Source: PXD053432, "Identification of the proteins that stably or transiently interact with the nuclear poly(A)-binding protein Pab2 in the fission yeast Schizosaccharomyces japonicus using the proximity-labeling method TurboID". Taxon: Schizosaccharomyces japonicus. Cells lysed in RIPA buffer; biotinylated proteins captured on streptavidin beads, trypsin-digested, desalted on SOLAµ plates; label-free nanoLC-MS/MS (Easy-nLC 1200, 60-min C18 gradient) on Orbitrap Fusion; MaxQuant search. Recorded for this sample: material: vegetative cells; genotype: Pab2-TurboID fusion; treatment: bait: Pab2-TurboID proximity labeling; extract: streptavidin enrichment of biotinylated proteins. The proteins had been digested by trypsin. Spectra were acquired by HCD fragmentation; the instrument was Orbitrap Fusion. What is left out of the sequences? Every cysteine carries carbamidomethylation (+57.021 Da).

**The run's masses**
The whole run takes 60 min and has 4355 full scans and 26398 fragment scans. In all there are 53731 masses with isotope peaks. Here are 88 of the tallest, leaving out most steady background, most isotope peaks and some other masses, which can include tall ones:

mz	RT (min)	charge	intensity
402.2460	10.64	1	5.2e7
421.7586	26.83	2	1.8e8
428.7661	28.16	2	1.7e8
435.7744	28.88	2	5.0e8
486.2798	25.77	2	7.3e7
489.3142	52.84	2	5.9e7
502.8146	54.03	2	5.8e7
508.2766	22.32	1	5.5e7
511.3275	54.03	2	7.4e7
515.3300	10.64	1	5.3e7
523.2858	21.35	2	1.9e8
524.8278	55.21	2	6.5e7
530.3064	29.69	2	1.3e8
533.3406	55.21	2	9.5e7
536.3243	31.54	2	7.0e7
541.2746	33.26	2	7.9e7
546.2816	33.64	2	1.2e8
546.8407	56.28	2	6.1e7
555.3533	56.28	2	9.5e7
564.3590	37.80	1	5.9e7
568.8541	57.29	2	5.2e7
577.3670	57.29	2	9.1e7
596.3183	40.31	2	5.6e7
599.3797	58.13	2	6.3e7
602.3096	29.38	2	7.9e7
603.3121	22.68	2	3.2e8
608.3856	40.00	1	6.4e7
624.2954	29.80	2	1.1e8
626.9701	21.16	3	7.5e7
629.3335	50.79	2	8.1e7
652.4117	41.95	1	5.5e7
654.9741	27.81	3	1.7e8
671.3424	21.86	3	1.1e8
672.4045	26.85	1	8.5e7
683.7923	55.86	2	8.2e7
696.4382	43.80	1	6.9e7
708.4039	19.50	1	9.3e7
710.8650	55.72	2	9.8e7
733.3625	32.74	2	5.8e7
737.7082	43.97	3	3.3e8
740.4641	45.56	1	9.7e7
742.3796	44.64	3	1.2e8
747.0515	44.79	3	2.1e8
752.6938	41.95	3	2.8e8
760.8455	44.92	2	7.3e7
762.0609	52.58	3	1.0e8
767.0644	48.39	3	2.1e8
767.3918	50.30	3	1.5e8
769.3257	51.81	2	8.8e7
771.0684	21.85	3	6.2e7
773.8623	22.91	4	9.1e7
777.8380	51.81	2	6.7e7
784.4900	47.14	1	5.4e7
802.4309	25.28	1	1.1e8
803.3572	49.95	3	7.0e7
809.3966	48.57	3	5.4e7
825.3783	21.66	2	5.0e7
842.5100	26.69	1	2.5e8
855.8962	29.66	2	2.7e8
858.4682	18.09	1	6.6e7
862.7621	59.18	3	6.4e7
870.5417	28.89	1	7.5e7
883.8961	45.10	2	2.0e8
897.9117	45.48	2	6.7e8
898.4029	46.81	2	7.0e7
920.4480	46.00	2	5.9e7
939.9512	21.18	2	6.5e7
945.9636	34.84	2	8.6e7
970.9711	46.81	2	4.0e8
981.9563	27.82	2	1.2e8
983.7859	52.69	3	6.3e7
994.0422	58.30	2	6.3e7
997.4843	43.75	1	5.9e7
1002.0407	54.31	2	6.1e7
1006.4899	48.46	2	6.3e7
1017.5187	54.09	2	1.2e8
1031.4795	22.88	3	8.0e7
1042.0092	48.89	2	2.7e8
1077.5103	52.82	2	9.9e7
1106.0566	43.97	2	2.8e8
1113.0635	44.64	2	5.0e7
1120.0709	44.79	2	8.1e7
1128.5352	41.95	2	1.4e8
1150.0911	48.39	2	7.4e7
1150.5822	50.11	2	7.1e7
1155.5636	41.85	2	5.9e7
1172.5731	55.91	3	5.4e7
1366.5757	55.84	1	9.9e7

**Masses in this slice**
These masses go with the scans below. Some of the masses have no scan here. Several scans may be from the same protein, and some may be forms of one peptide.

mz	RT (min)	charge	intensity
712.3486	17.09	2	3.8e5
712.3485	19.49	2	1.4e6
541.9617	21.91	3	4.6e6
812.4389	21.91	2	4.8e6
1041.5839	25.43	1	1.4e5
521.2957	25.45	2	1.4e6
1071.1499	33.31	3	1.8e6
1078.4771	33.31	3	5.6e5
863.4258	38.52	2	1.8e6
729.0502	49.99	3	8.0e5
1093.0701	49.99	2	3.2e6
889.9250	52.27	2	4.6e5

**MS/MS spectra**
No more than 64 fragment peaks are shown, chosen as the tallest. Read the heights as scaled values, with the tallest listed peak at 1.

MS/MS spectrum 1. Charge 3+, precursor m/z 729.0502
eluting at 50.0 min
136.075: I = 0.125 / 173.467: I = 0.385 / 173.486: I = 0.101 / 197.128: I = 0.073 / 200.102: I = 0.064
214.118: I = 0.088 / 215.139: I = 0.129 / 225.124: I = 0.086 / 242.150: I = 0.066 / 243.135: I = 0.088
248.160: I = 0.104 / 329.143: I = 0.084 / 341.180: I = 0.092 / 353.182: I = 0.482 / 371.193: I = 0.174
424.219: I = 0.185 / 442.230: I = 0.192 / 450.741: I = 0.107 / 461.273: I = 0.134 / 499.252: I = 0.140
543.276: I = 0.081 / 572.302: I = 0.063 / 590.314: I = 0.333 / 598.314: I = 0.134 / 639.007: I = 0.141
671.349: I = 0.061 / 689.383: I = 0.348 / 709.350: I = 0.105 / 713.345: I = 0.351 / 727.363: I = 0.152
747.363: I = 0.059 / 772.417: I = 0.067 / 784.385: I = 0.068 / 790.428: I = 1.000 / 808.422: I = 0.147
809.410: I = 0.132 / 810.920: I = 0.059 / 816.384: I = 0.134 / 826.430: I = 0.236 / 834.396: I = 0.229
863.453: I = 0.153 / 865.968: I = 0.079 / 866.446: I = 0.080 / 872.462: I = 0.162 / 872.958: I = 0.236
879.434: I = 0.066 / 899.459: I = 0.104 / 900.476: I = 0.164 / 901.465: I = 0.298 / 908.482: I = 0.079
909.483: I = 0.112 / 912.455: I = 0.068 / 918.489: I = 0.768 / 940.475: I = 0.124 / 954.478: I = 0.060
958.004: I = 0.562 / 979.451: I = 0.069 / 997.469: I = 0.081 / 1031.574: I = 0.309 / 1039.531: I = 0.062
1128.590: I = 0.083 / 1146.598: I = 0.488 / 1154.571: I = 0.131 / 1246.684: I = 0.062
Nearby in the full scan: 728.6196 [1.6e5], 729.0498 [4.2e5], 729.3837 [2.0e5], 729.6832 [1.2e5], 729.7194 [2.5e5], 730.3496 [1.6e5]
What each peak is:
| m/z | ion |
|---|---|
| 790.428 | y7 |
| 918.489 | y8 |
| 1146.598 | y10 |
| 353.182 | b3-H2O |
| 689.383 | y6 |
| 590.314 | y5 |
| 1031.574 | y9 |
| 901.465 | y8-NH3 |
| 872.958 | y16^2+i |
| 826.430 | b8 |
| 442.230 | b4 |
| 424.219 | b4-H2O |
| 371.193 | b3 |
| 900.476 | y8-H2O |
| 872.462 | y16^2 |
| 863.453 | y16-H2O^2 |
| 727.363 | b7 |
| 808.422 | b8-H2O |
| 499.252 | int(PSTVN) |
| 461.273 | y4 |
| 809.410 | b8-NH3 |
| 1154.571 | b11 |
| 215.139 | a2 |
| 940.475 | b9 |
| 450.741 | y8-H2O^2 |
| 709.350 | b7-H2O |
| 248.160 | y2 |
| 899.459 | y17-NH3^2 |
| 243.135 | b2 |
| 214.118 | int(VN) |
| 225.124 | b2-H2O |
| 329.143 | int(NVD) |
| 1128.590 | y10-H2O |
| 772.417 | y7-H2O |
| 242.150 | int(IQ) |
| 200.102 | int(QA) |
| 572.302 | y5-H2O |
| 671.349 | y12-H2O^2 |
Peptide call: EIQAPSTVNVDIQTVENVTK (99%)
Protein: RNA-binding protein (slr1, B6JXA2)

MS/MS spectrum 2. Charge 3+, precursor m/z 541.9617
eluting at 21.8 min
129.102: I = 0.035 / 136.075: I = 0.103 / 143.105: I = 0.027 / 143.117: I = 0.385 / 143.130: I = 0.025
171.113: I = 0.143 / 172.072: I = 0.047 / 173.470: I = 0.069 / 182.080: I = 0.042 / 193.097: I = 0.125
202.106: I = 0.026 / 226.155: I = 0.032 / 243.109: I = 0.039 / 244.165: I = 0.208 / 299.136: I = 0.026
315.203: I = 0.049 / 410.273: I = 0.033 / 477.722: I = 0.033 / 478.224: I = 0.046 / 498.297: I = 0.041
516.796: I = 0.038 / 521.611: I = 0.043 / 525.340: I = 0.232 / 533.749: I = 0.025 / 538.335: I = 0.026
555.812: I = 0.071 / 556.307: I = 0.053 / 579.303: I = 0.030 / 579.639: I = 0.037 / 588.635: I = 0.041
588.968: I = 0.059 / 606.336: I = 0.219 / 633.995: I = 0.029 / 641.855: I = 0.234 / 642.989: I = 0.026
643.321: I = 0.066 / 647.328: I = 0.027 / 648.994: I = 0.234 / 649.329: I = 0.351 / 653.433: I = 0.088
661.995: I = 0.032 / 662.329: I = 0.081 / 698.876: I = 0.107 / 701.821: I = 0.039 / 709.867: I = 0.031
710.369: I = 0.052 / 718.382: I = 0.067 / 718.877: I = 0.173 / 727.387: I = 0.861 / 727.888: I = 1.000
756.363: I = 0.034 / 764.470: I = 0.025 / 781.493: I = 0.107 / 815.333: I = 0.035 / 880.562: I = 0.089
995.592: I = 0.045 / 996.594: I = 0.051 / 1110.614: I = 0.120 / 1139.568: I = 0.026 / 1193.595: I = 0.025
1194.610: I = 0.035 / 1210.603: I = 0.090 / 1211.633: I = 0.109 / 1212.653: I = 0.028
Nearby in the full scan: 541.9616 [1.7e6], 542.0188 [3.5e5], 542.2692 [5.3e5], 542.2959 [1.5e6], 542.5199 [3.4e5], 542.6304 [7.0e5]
What each peak is:
| m/z | ion |
|---|---|
| 727.888 | y14^2+i |
| 727.387 | y14^2 |
| 143.117 | a2 |
| 641.855 | y12^2 |
| 525.340 | y5 |
| 606.336 | y11^2 |
| 244.165 | y2 |
| 718.877 | y14-NH3^2 |
| 171.113 | b2 |
| 1110.614 | y10 |
| 781.493 | y7 |
| 698.876 | y13^2 |
| 880.562 | y8 |
| 653.433 | y6 |
| 555.812 | y10^2 |
| 718.382 | y14-H2O^2 |
| 996.594 | y9+i |
| 315.203 | y3 |
| 172.072 | int(GN) |
| 995.592 | y9 |
| 498.297 | y9^2 |
| 243.109 | int(GNA) |
| 129.102 | y1-H2O |
| 226.155 | y2-H2O |
| 764.470 | y7-NH3 |
Peptide call: AVGNATDDVQKPLAPK (99%)
Protein: RNA-binding protein (slr1, B6JXA2)

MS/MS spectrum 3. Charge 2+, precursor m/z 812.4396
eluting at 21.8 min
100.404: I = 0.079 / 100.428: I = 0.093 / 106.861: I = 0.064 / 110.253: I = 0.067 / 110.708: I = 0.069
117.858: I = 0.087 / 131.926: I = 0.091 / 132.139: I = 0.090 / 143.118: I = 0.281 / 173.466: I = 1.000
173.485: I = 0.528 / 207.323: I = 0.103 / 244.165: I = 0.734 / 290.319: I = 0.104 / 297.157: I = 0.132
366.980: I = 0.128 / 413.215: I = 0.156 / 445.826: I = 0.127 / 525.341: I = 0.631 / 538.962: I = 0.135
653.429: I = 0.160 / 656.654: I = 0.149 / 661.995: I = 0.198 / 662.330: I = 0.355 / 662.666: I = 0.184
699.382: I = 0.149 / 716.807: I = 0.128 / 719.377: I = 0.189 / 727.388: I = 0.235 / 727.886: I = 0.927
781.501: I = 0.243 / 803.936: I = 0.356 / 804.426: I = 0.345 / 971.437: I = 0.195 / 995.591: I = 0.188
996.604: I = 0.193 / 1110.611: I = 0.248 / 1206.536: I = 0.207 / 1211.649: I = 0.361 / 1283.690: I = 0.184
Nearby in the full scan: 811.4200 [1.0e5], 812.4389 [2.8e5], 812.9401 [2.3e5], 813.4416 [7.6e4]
The same neutral mass as scan 2, at another charge and at about the same time. Shared peaks include that scan's y2, y5, y6, y7, y9, y10 and y14^2.
What each peak is:
| m/z | ion |
|---|---|
| 244.165 | y2 |
| 525.341 | y5 |
| 1211.649 | y11 |
| 803.936 | p-NH3^2 |
| 143.118 | a2 |
| 1110.611 | y10 |
| 781.501 | y7 |
| 727.388 | y14^2 |
| 971.437 | b10 |
| 995.591 | y9 |
| 653.429 | y6 |
| 413.215 | b5 |
Peptide call: AVGNATDDVQKPLAPK (99%)
Protein: RNA-binding protein (slr1, B6JXA2)

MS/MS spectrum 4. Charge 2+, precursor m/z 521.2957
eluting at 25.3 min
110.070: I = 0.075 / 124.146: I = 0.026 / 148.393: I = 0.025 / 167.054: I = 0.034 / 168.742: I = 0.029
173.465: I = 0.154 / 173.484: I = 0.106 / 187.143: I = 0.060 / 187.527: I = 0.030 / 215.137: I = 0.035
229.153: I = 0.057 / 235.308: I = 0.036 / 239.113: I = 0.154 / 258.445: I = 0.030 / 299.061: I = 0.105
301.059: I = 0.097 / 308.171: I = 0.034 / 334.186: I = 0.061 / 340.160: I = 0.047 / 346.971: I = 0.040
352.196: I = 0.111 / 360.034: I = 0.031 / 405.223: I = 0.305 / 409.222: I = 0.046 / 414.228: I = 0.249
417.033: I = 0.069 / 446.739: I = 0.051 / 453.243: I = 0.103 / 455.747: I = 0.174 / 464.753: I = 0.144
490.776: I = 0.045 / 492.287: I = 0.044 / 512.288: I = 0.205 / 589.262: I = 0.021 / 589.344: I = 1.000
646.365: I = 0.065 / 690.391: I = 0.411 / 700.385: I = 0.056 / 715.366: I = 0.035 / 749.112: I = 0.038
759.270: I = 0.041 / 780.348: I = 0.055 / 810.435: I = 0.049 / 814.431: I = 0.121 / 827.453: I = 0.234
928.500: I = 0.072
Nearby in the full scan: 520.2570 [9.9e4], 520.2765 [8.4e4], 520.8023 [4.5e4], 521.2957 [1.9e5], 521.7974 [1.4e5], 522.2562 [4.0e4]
What each peak is:
| m/z | ion |
|---|---|
| 589.344 | y5 |
| 690.391 | y6 |
| 405.223 | y7-H2O^2 |
| 414.228 | y7^2 |
| 827.453 | y7 |
| 512.288 | p-H2O^2 |
| 455.747 | y8-H2O^2 |
| 239.113 | int(TH) |
| 464.753 | y8^2 |
| 352.196 | b3 |
| 453.243 | b4 |
| 110.070 | imm. H |
| 928.500 | y8 |
| 334.186 | b3-H2O |
| 187.143 | a2 |
| 340.160 | int(THT) |
| 492.287 | y4 |
| 215.137 | b2 |
Peptide call: ITHTPIGFR (99%)
Protein: RNA-binding protein (slr1, B6JXA2)

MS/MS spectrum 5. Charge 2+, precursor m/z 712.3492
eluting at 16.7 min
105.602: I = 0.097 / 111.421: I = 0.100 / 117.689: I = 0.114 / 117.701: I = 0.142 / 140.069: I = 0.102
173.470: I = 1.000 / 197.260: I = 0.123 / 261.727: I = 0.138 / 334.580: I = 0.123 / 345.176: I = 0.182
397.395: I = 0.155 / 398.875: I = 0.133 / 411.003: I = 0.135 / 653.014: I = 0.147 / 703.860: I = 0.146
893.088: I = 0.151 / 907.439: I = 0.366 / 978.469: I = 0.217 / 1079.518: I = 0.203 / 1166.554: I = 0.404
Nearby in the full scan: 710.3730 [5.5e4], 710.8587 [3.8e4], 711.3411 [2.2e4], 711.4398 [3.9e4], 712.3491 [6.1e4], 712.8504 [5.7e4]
What each peak is:
| m/z | ion |
|---|---|
| 1166.554 | y11 |
| 907.439 | y8 |
| 978.469 | y9 |
| 1079.518 | y10 |
| 345.176 | b4 |
Peptide call: TGVSTASENTIESK (90%)
Protein: RNA-binding protein (slr1, B6JXA2)

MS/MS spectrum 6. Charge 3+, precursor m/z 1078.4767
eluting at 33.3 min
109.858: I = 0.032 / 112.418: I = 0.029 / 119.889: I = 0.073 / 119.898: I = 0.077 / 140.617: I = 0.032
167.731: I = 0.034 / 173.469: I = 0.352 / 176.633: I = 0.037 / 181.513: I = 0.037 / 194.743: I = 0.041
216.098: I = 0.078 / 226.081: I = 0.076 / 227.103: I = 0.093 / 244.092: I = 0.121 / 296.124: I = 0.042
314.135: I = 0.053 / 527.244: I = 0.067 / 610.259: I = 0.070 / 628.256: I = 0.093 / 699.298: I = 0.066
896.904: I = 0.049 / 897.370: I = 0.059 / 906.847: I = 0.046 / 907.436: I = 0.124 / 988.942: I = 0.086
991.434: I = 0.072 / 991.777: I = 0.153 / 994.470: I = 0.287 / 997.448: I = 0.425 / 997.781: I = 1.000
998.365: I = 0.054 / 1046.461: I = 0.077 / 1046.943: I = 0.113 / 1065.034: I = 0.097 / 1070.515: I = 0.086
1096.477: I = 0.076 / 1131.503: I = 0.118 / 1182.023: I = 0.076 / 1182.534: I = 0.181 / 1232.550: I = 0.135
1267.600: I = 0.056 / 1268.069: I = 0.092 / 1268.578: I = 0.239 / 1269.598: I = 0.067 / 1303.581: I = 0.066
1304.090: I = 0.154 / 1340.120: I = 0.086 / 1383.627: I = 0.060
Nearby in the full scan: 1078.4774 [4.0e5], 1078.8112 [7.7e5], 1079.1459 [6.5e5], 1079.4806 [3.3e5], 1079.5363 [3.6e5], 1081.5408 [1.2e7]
What each peak is:
| m/z | ion |
|---|---|
| 997.781 | y31^3+i |
| 997.448 | y31^3 |
| 994.470 | y10 |
| 1268.578 | y26^2+i |
| 1182.534 | y24^2+i |
| 1304.090 | y27^2+i |
| 1232.550 | y25^2 |
| 907.436 | y9 |
| 244.092 | b2 |
| 1131.503 | y23^2 |
| 628.256 | b6 |
| 1268.069 | y26^2 |
| 988.942 | y20^2 |
| 216.098 | a2 |
| 1046.461 | y21^2 |
| 1182.023 | y24^2 |
| 226.081 | b2-H2O |
| 527.244 | int(PESAAA) |
| 1303.581 | y27^2 |
| 699.298 | b7 |
| 1267.600 | y13 |
| 314.135 | int(PES) |
| 296.124 | int(PES-H2O) |
Peptide call: NEPESAAATTAVDSQENSAASSVSGSETSEAVK + a sodium ion in place of a proton (+21.982 Da) (site open) (40%)
Protein: RNA-binding protein (slr1, B6JXA2), if the peptide is right

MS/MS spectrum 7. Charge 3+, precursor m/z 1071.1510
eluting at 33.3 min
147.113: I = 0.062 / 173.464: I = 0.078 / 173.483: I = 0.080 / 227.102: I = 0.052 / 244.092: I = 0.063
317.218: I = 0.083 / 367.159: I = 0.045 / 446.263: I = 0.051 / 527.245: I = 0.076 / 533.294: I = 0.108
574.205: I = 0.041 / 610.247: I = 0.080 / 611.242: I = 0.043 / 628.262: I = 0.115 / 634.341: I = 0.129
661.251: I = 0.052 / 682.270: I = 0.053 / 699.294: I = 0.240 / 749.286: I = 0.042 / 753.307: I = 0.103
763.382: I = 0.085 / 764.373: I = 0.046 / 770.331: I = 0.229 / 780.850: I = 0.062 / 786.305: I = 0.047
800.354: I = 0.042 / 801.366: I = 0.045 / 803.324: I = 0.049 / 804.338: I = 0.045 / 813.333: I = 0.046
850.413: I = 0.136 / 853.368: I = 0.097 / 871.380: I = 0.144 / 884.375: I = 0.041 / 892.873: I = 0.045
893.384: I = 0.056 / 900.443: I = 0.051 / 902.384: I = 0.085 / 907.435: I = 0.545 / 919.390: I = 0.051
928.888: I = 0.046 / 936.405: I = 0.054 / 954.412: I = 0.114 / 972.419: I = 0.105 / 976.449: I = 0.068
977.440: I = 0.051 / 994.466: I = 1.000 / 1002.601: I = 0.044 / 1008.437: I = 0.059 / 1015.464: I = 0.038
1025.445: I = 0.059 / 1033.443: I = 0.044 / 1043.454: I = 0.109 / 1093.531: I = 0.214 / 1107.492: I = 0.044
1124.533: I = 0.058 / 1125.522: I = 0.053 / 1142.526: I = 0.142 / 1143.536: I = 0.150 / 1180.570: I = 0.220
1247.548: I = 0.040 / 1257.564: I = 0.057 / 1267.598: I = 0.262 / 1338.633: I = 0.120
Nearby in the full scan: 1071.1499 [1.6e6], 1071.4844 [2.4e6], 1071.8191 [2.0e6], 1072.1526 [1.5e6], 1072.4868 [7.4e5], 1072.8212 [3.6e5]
What each peak is:
| m/z | ion |
|---|---|
| 994.466 | y10 |
| 907.435 | y9 |
| 1267.598 | y13 |
| 699.294 | b7 |
| 770.331 | b8 |
| 1180.570 | y12 |
| 1093.531 | y11 |
| 1143.536 | b12+i |
| 871.380 | b9 |
| 1142.526 | b12 |
| 850.413 | y8 |
| 634.341 | y6 |
| 1338.633 | y14 |
| 628.262 | b6 |
| 954.412 | b10-H2O |
| 1043.454 | b11 |
| 533.294 | y5 |
| 972.419 | b10 |
| 753.307 | b8-NH3 |
| 853.368 | b9-H2O |
| 763.382 | y7 |
| 317.218 | y3 |
| 610.247 | b6-H2O |
| 527.245 | int(PESAAA) |
| 976.449 | y10-H2O |
| 244.092 | b2 |
| 147.113 | y1 |
| 1025.445 | b11-H2O |
| 1124.533 | b12-H2O |
| 1257.564 | b13 |
| 682.270 | b7-NH3 |
| 227.102 | int(EP) |
| 977.440 | y10-NH3 |
| 446.263 | y4 |
| 1015.464 | a11 |
Peptide call: NEPESAAATTAVDSQENSAASSVSGSETSEAVK (99%)
Protein: RNA-binding protein (slr1, B6JXA2)

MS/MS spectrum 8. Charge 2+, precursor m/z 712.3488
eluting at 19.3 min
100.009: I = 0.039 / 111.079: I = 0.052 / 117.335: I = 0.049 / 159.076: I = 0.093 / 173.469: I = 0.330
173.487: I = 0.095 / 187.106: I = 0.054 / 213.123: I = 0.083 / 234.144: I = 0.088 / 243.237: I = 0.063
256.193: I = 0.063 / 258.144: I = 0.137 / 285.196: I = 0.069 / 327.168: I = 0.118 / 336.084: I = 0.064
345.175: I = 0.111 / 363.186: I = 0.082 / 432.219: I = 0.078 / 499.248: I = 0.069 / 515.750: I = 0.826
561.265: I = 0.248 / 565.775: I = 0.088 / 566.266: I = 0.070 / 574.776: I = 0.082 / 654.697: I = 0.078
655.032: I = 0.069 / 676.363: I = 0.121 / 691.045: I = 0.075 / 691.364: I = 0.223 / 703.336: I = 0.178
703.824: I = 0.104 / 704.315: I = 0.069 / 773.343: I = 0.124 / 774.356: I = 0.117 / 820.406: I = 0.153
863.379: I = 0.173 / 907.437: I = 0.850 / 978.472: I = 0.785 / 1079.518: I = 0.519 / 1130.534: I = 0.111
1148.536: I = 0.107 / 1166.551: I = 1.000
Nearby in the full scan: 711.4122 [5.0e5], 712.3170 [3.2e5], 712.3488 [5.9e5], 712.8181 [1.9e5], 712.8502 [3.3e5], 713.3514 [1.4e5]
Same precursor as scan 5, but 3 min later. Recurring here: that scan's b4, y8, y9, y10 and y11.
What each peak is:
| m/z | ion |
|---|---|
| 1166.551 | y11 |
| 907.437 | y8 |
| 978.472 | y9 |
| 1079.518 | y10 |
| 691.364 | y6 |
| 703.336 | p-H2O^2 |
| 820.406 | y7 |
| 258.144 | b3 |
| 327.168 | b4-H2O |
| 345.175 | b4 |
| 1148.536 | y11-H2O |
| 159.076 | b2 |
| 234.144 | y2 |
| 574.776 | y11-H2O^2 |
| 363.186 | y3 |
| 499.248 | b6-H2O |
| 187.106 | int(VS) |
Peptide call: TGVSTASENTIESK (99%)
Protein: RNA-binding protein (slr1, B6JXA2)

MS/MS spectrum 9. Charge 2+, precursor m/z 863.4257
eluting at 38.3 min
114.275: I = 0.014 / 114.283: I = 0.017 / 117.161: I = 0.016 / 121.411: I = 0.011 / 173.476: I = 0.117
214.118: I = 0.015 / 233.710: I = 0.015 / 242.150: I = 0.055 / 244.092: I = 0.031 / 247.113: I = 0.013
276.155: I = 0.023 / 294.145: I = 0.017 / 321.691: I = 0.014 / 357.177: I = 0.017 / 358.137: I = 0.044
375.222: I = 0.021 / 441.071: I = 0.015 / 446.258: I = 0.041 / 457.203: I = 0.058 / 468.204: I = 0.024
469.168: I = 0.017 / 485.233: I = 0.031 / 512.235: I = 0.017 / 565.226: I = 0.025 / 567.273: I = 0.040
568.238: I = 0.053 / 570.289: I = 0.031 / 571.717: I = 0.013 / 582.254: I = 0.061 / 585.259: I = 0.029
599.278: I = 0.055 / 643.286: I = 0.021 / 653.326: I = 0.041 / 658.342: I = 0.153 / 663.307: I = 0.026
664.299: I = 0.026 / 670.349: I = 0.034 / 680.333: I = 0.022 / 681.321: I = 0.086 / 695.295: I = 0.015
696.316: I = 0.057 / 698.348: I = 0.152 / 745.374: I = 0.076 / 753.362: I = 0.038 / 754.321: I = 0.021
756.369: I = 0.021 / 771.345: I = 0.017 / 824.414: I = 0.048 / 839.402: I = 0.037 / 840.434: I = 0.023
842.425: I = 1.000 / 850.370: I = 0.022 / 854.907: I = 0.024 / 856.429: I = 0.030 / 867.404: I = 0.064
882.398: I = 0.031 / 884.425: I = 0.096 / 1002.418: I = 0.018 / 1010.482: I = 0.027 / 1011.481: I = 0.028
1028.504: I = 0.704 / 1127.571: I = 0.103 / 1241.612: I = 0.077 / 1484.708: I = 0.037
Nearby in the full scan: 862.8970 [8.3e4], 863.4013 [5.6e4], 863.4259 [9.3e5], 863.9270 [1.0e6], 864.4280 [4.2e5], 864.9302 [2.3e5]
What each peak is:
| m/z | ion |
|---|---|
| 842.425 | y8 |
| 1028.504 | y9 |
| 658.342 | y6 |
| 698.348 | b6 |
| 1127.571 | y10 |
| 884.425 | b7 |
| 681.321 | b6-NH3 |
| 1241.612 | y11 |
| 745.374 | y7 |
| 867.404 | b7-NH3 |
| 582.254 | b5-NH3 |
| 457.203 | int(DQNV) |
| 242.150 | b2 |
| 599.278 | b5 |
| 824.414 | y8-H2O |
| 358.137 | int(DQN) |
| 446.258 | y4 |
| 567.273 | int(PSPDAV) |
| 1484.708 | y13 |
| 670.349 | a6 |
| 244.092 | int(QD) |
| 485.233 | b4 |
| 856.429 | a7 |
| 1011.481 | y9-NH3 |
| 1010.482 | y9-H2O |
| 854.907 | p-NH3^2 |
| 468.204 | b4-NH3 |
| 276.155 | y2 |
| 680.333 | b6-H2O |
| 375.222 | y3 |
| 512.235 | int(PDAVE) |
| 357.177 | b3 |
| 214.118 | int(NV) |
Peptide call: LQDQNVWPSPDAVEK (99%)
Protein: RNA-binding protein (slr1, B6JXA2)

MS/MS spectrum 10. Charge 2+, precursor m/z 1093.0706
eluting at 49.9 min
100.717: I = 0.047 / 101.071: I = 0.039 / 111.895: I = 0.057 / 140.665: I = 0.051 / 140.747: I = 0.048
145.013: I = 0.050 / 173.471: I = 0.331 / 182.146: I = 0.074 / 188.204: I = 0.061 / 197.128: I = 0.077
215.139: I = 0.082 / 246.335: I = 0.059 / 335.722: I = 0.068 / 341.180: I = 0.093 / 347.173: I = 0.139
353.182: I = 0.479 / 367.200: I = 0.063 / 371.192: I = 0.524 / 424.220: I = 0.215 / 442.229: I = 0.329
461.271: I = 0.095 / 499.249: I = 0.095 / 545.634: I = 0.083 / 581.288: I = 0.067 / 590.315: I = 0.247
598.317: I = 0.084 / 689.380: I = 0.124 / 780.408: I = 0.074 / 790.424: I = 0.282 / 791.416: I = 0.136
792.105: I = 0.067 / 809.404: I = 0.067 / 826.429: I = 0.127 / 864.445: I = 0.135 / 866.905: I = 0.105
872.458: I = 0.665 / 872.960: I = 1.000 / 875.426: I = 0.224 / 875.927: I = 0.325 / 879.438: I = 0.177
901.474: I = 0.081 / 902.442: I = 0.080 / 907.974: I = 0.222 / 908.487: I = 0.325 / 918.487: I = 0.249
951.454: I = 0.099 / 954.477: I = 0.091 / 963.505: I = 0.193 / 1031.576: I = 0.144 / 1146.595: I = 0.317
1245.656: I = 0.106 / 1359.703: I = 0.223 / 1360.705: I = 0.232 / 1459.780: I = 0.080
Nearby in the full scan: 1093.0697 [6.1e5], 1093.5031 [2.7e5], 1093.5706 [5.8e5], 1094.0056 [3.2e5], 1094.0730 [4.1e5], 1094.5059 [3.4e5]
The same neutral mass as scan 1, in a different charge state and at about the same time. The peaks in common include scan 1's y4, y5, y6, y7, y8, y9, y10 and y16^2.
What each peak is:
| m/z | ion |
|---|---|
| 872.960 | y16^2+i |
| 872.458 | y16^2 |
| 371.192 | b3 |
| 353.182 | b3-H2O |
| 442.229 | b4 |
| 1146.595 | y10 |
| 790.424 | y7 |
| 918.487 | y8 |
| 590.315 | y5 |
| 1360.705 | y12+i |
| 1359.703 | y12 |
| 907.974 | y17^2 |
| 424.220 | b4-H2O |
| 963.505 | y18-NH3^2 |
| 1031.576 | y9 |
| 826.429 | b8 |
| 689.380 | y6 |
| 1245.656 | y11 |
| 499.249 | int(PSTVN) |
| 461.271 | y4 |
| 598.317 | int(PSTVNV) |
| 215.139 | a2 |
| 780.408 | y14^2 |
| 809.404 | b8-NH3 |
| 101.071 | imm. Q |
Peptide call: EIQAPSTVNVDIQTVENVTK (99%)
Protein: RNA-binding protein (slr1, B6JXA2)

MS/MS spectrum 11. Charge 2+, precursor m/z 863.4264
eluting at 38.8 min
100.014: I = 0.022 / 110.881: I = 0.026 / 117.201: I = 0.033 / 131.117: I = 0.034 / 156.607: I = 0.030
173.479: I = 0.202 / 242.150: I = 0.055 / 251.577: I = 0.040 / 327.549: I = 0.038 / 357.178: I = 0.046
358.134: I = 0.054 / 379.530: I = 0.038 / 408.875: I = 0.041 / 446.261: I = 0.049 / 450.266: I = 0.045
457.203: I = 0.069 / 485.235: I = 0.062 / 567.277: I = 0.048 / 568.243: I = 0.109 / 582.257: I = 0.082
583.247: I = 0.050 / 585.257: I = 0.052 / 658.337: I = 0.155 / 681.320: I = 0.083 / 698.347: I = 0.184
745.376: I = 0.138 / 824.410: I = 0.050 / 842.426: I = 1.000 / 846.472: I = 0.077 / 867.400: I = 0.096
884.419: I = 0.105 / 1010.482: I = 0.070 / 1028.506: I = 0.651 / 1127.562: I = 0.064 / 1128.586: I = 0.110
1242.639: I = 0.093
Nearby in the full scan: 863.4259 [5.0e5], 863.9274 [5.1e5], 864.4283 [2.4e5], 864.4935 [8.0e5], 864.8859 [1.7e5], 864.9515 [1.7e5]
Same precursor as scan 9. Recurring here: scan 9's b4, b6, b7, y4, y6, y7, y8 and y9.
What each peak is:
| m/z | ion |
|---|---|
| 842.426 | y8 |
| 1028.506 | y9 |
| 698.347 | b6 |
| 658.337 | y6 |
| 745.376 | y7 |
| 884.419 | b7 |
| 867.400 | b7-NH3 |
| 681.320 | b6-NH3 |
| 582.257 | b5-NH3 |
| 457.203 | int(DQNV) |
| 485.235 | b4 |
| 242.150 | b2 |
| 358.134 | int(DQN) |
| 824.410 | y8-H2O |
| 446.261 | y4 |
| 567.277 | int(PSPDAV) |
| 357.178 | b3 |
Peptide call: LQDQNVWPSPDAVEK (99%)
Protein: RNA-binding protein (slr1, B6JXA2)

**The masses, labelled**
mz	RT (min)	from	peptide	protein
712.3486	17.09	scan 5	TGVSTASENTIESK	slr1
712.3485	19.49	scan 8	TGVSTASENTIESK	slr1
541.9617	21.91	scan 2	AVGNATDDVQKPLAPK	slr1
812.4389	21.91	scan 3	AVGNATDDVQKPLAPK	slr1
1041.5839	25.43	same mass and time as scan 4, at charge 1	ITHTPIGFR	slr1
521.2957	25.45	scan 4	ITHTPIGFR	slr1
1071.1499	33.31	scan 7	NEPESAAATTAVDSQENSAASSVSGSETSEAVK	slr1
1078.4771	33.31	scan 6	NEPESAAATTAVDSQENSAASSVSGSETSEAVK plus a sodium ion in place of a proton (+21.982 Da), site not determined (only a guess)	slr1, if the peptide is right
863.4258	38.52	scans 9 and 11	LQDQNVWPSPDAVEK	slr1
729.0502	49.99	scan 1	EIQAPSTVNVDIQTVENVTK	slr1
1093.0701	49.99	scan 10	EIQAPSTVNVDIQTVENVTK	slr1
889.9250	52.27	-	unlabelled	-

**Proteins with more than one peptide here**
- Scans 1, 2, 3, 4, 5, 7, 8, 9, 10 and 11: 6 peptides of RNA-binding protein (slr1, B6JXA2). These scans cover residues 6-25, 46-92, 120-134, 136-151 and 165-173 of its 413 residues. Scan 6 may belong here too.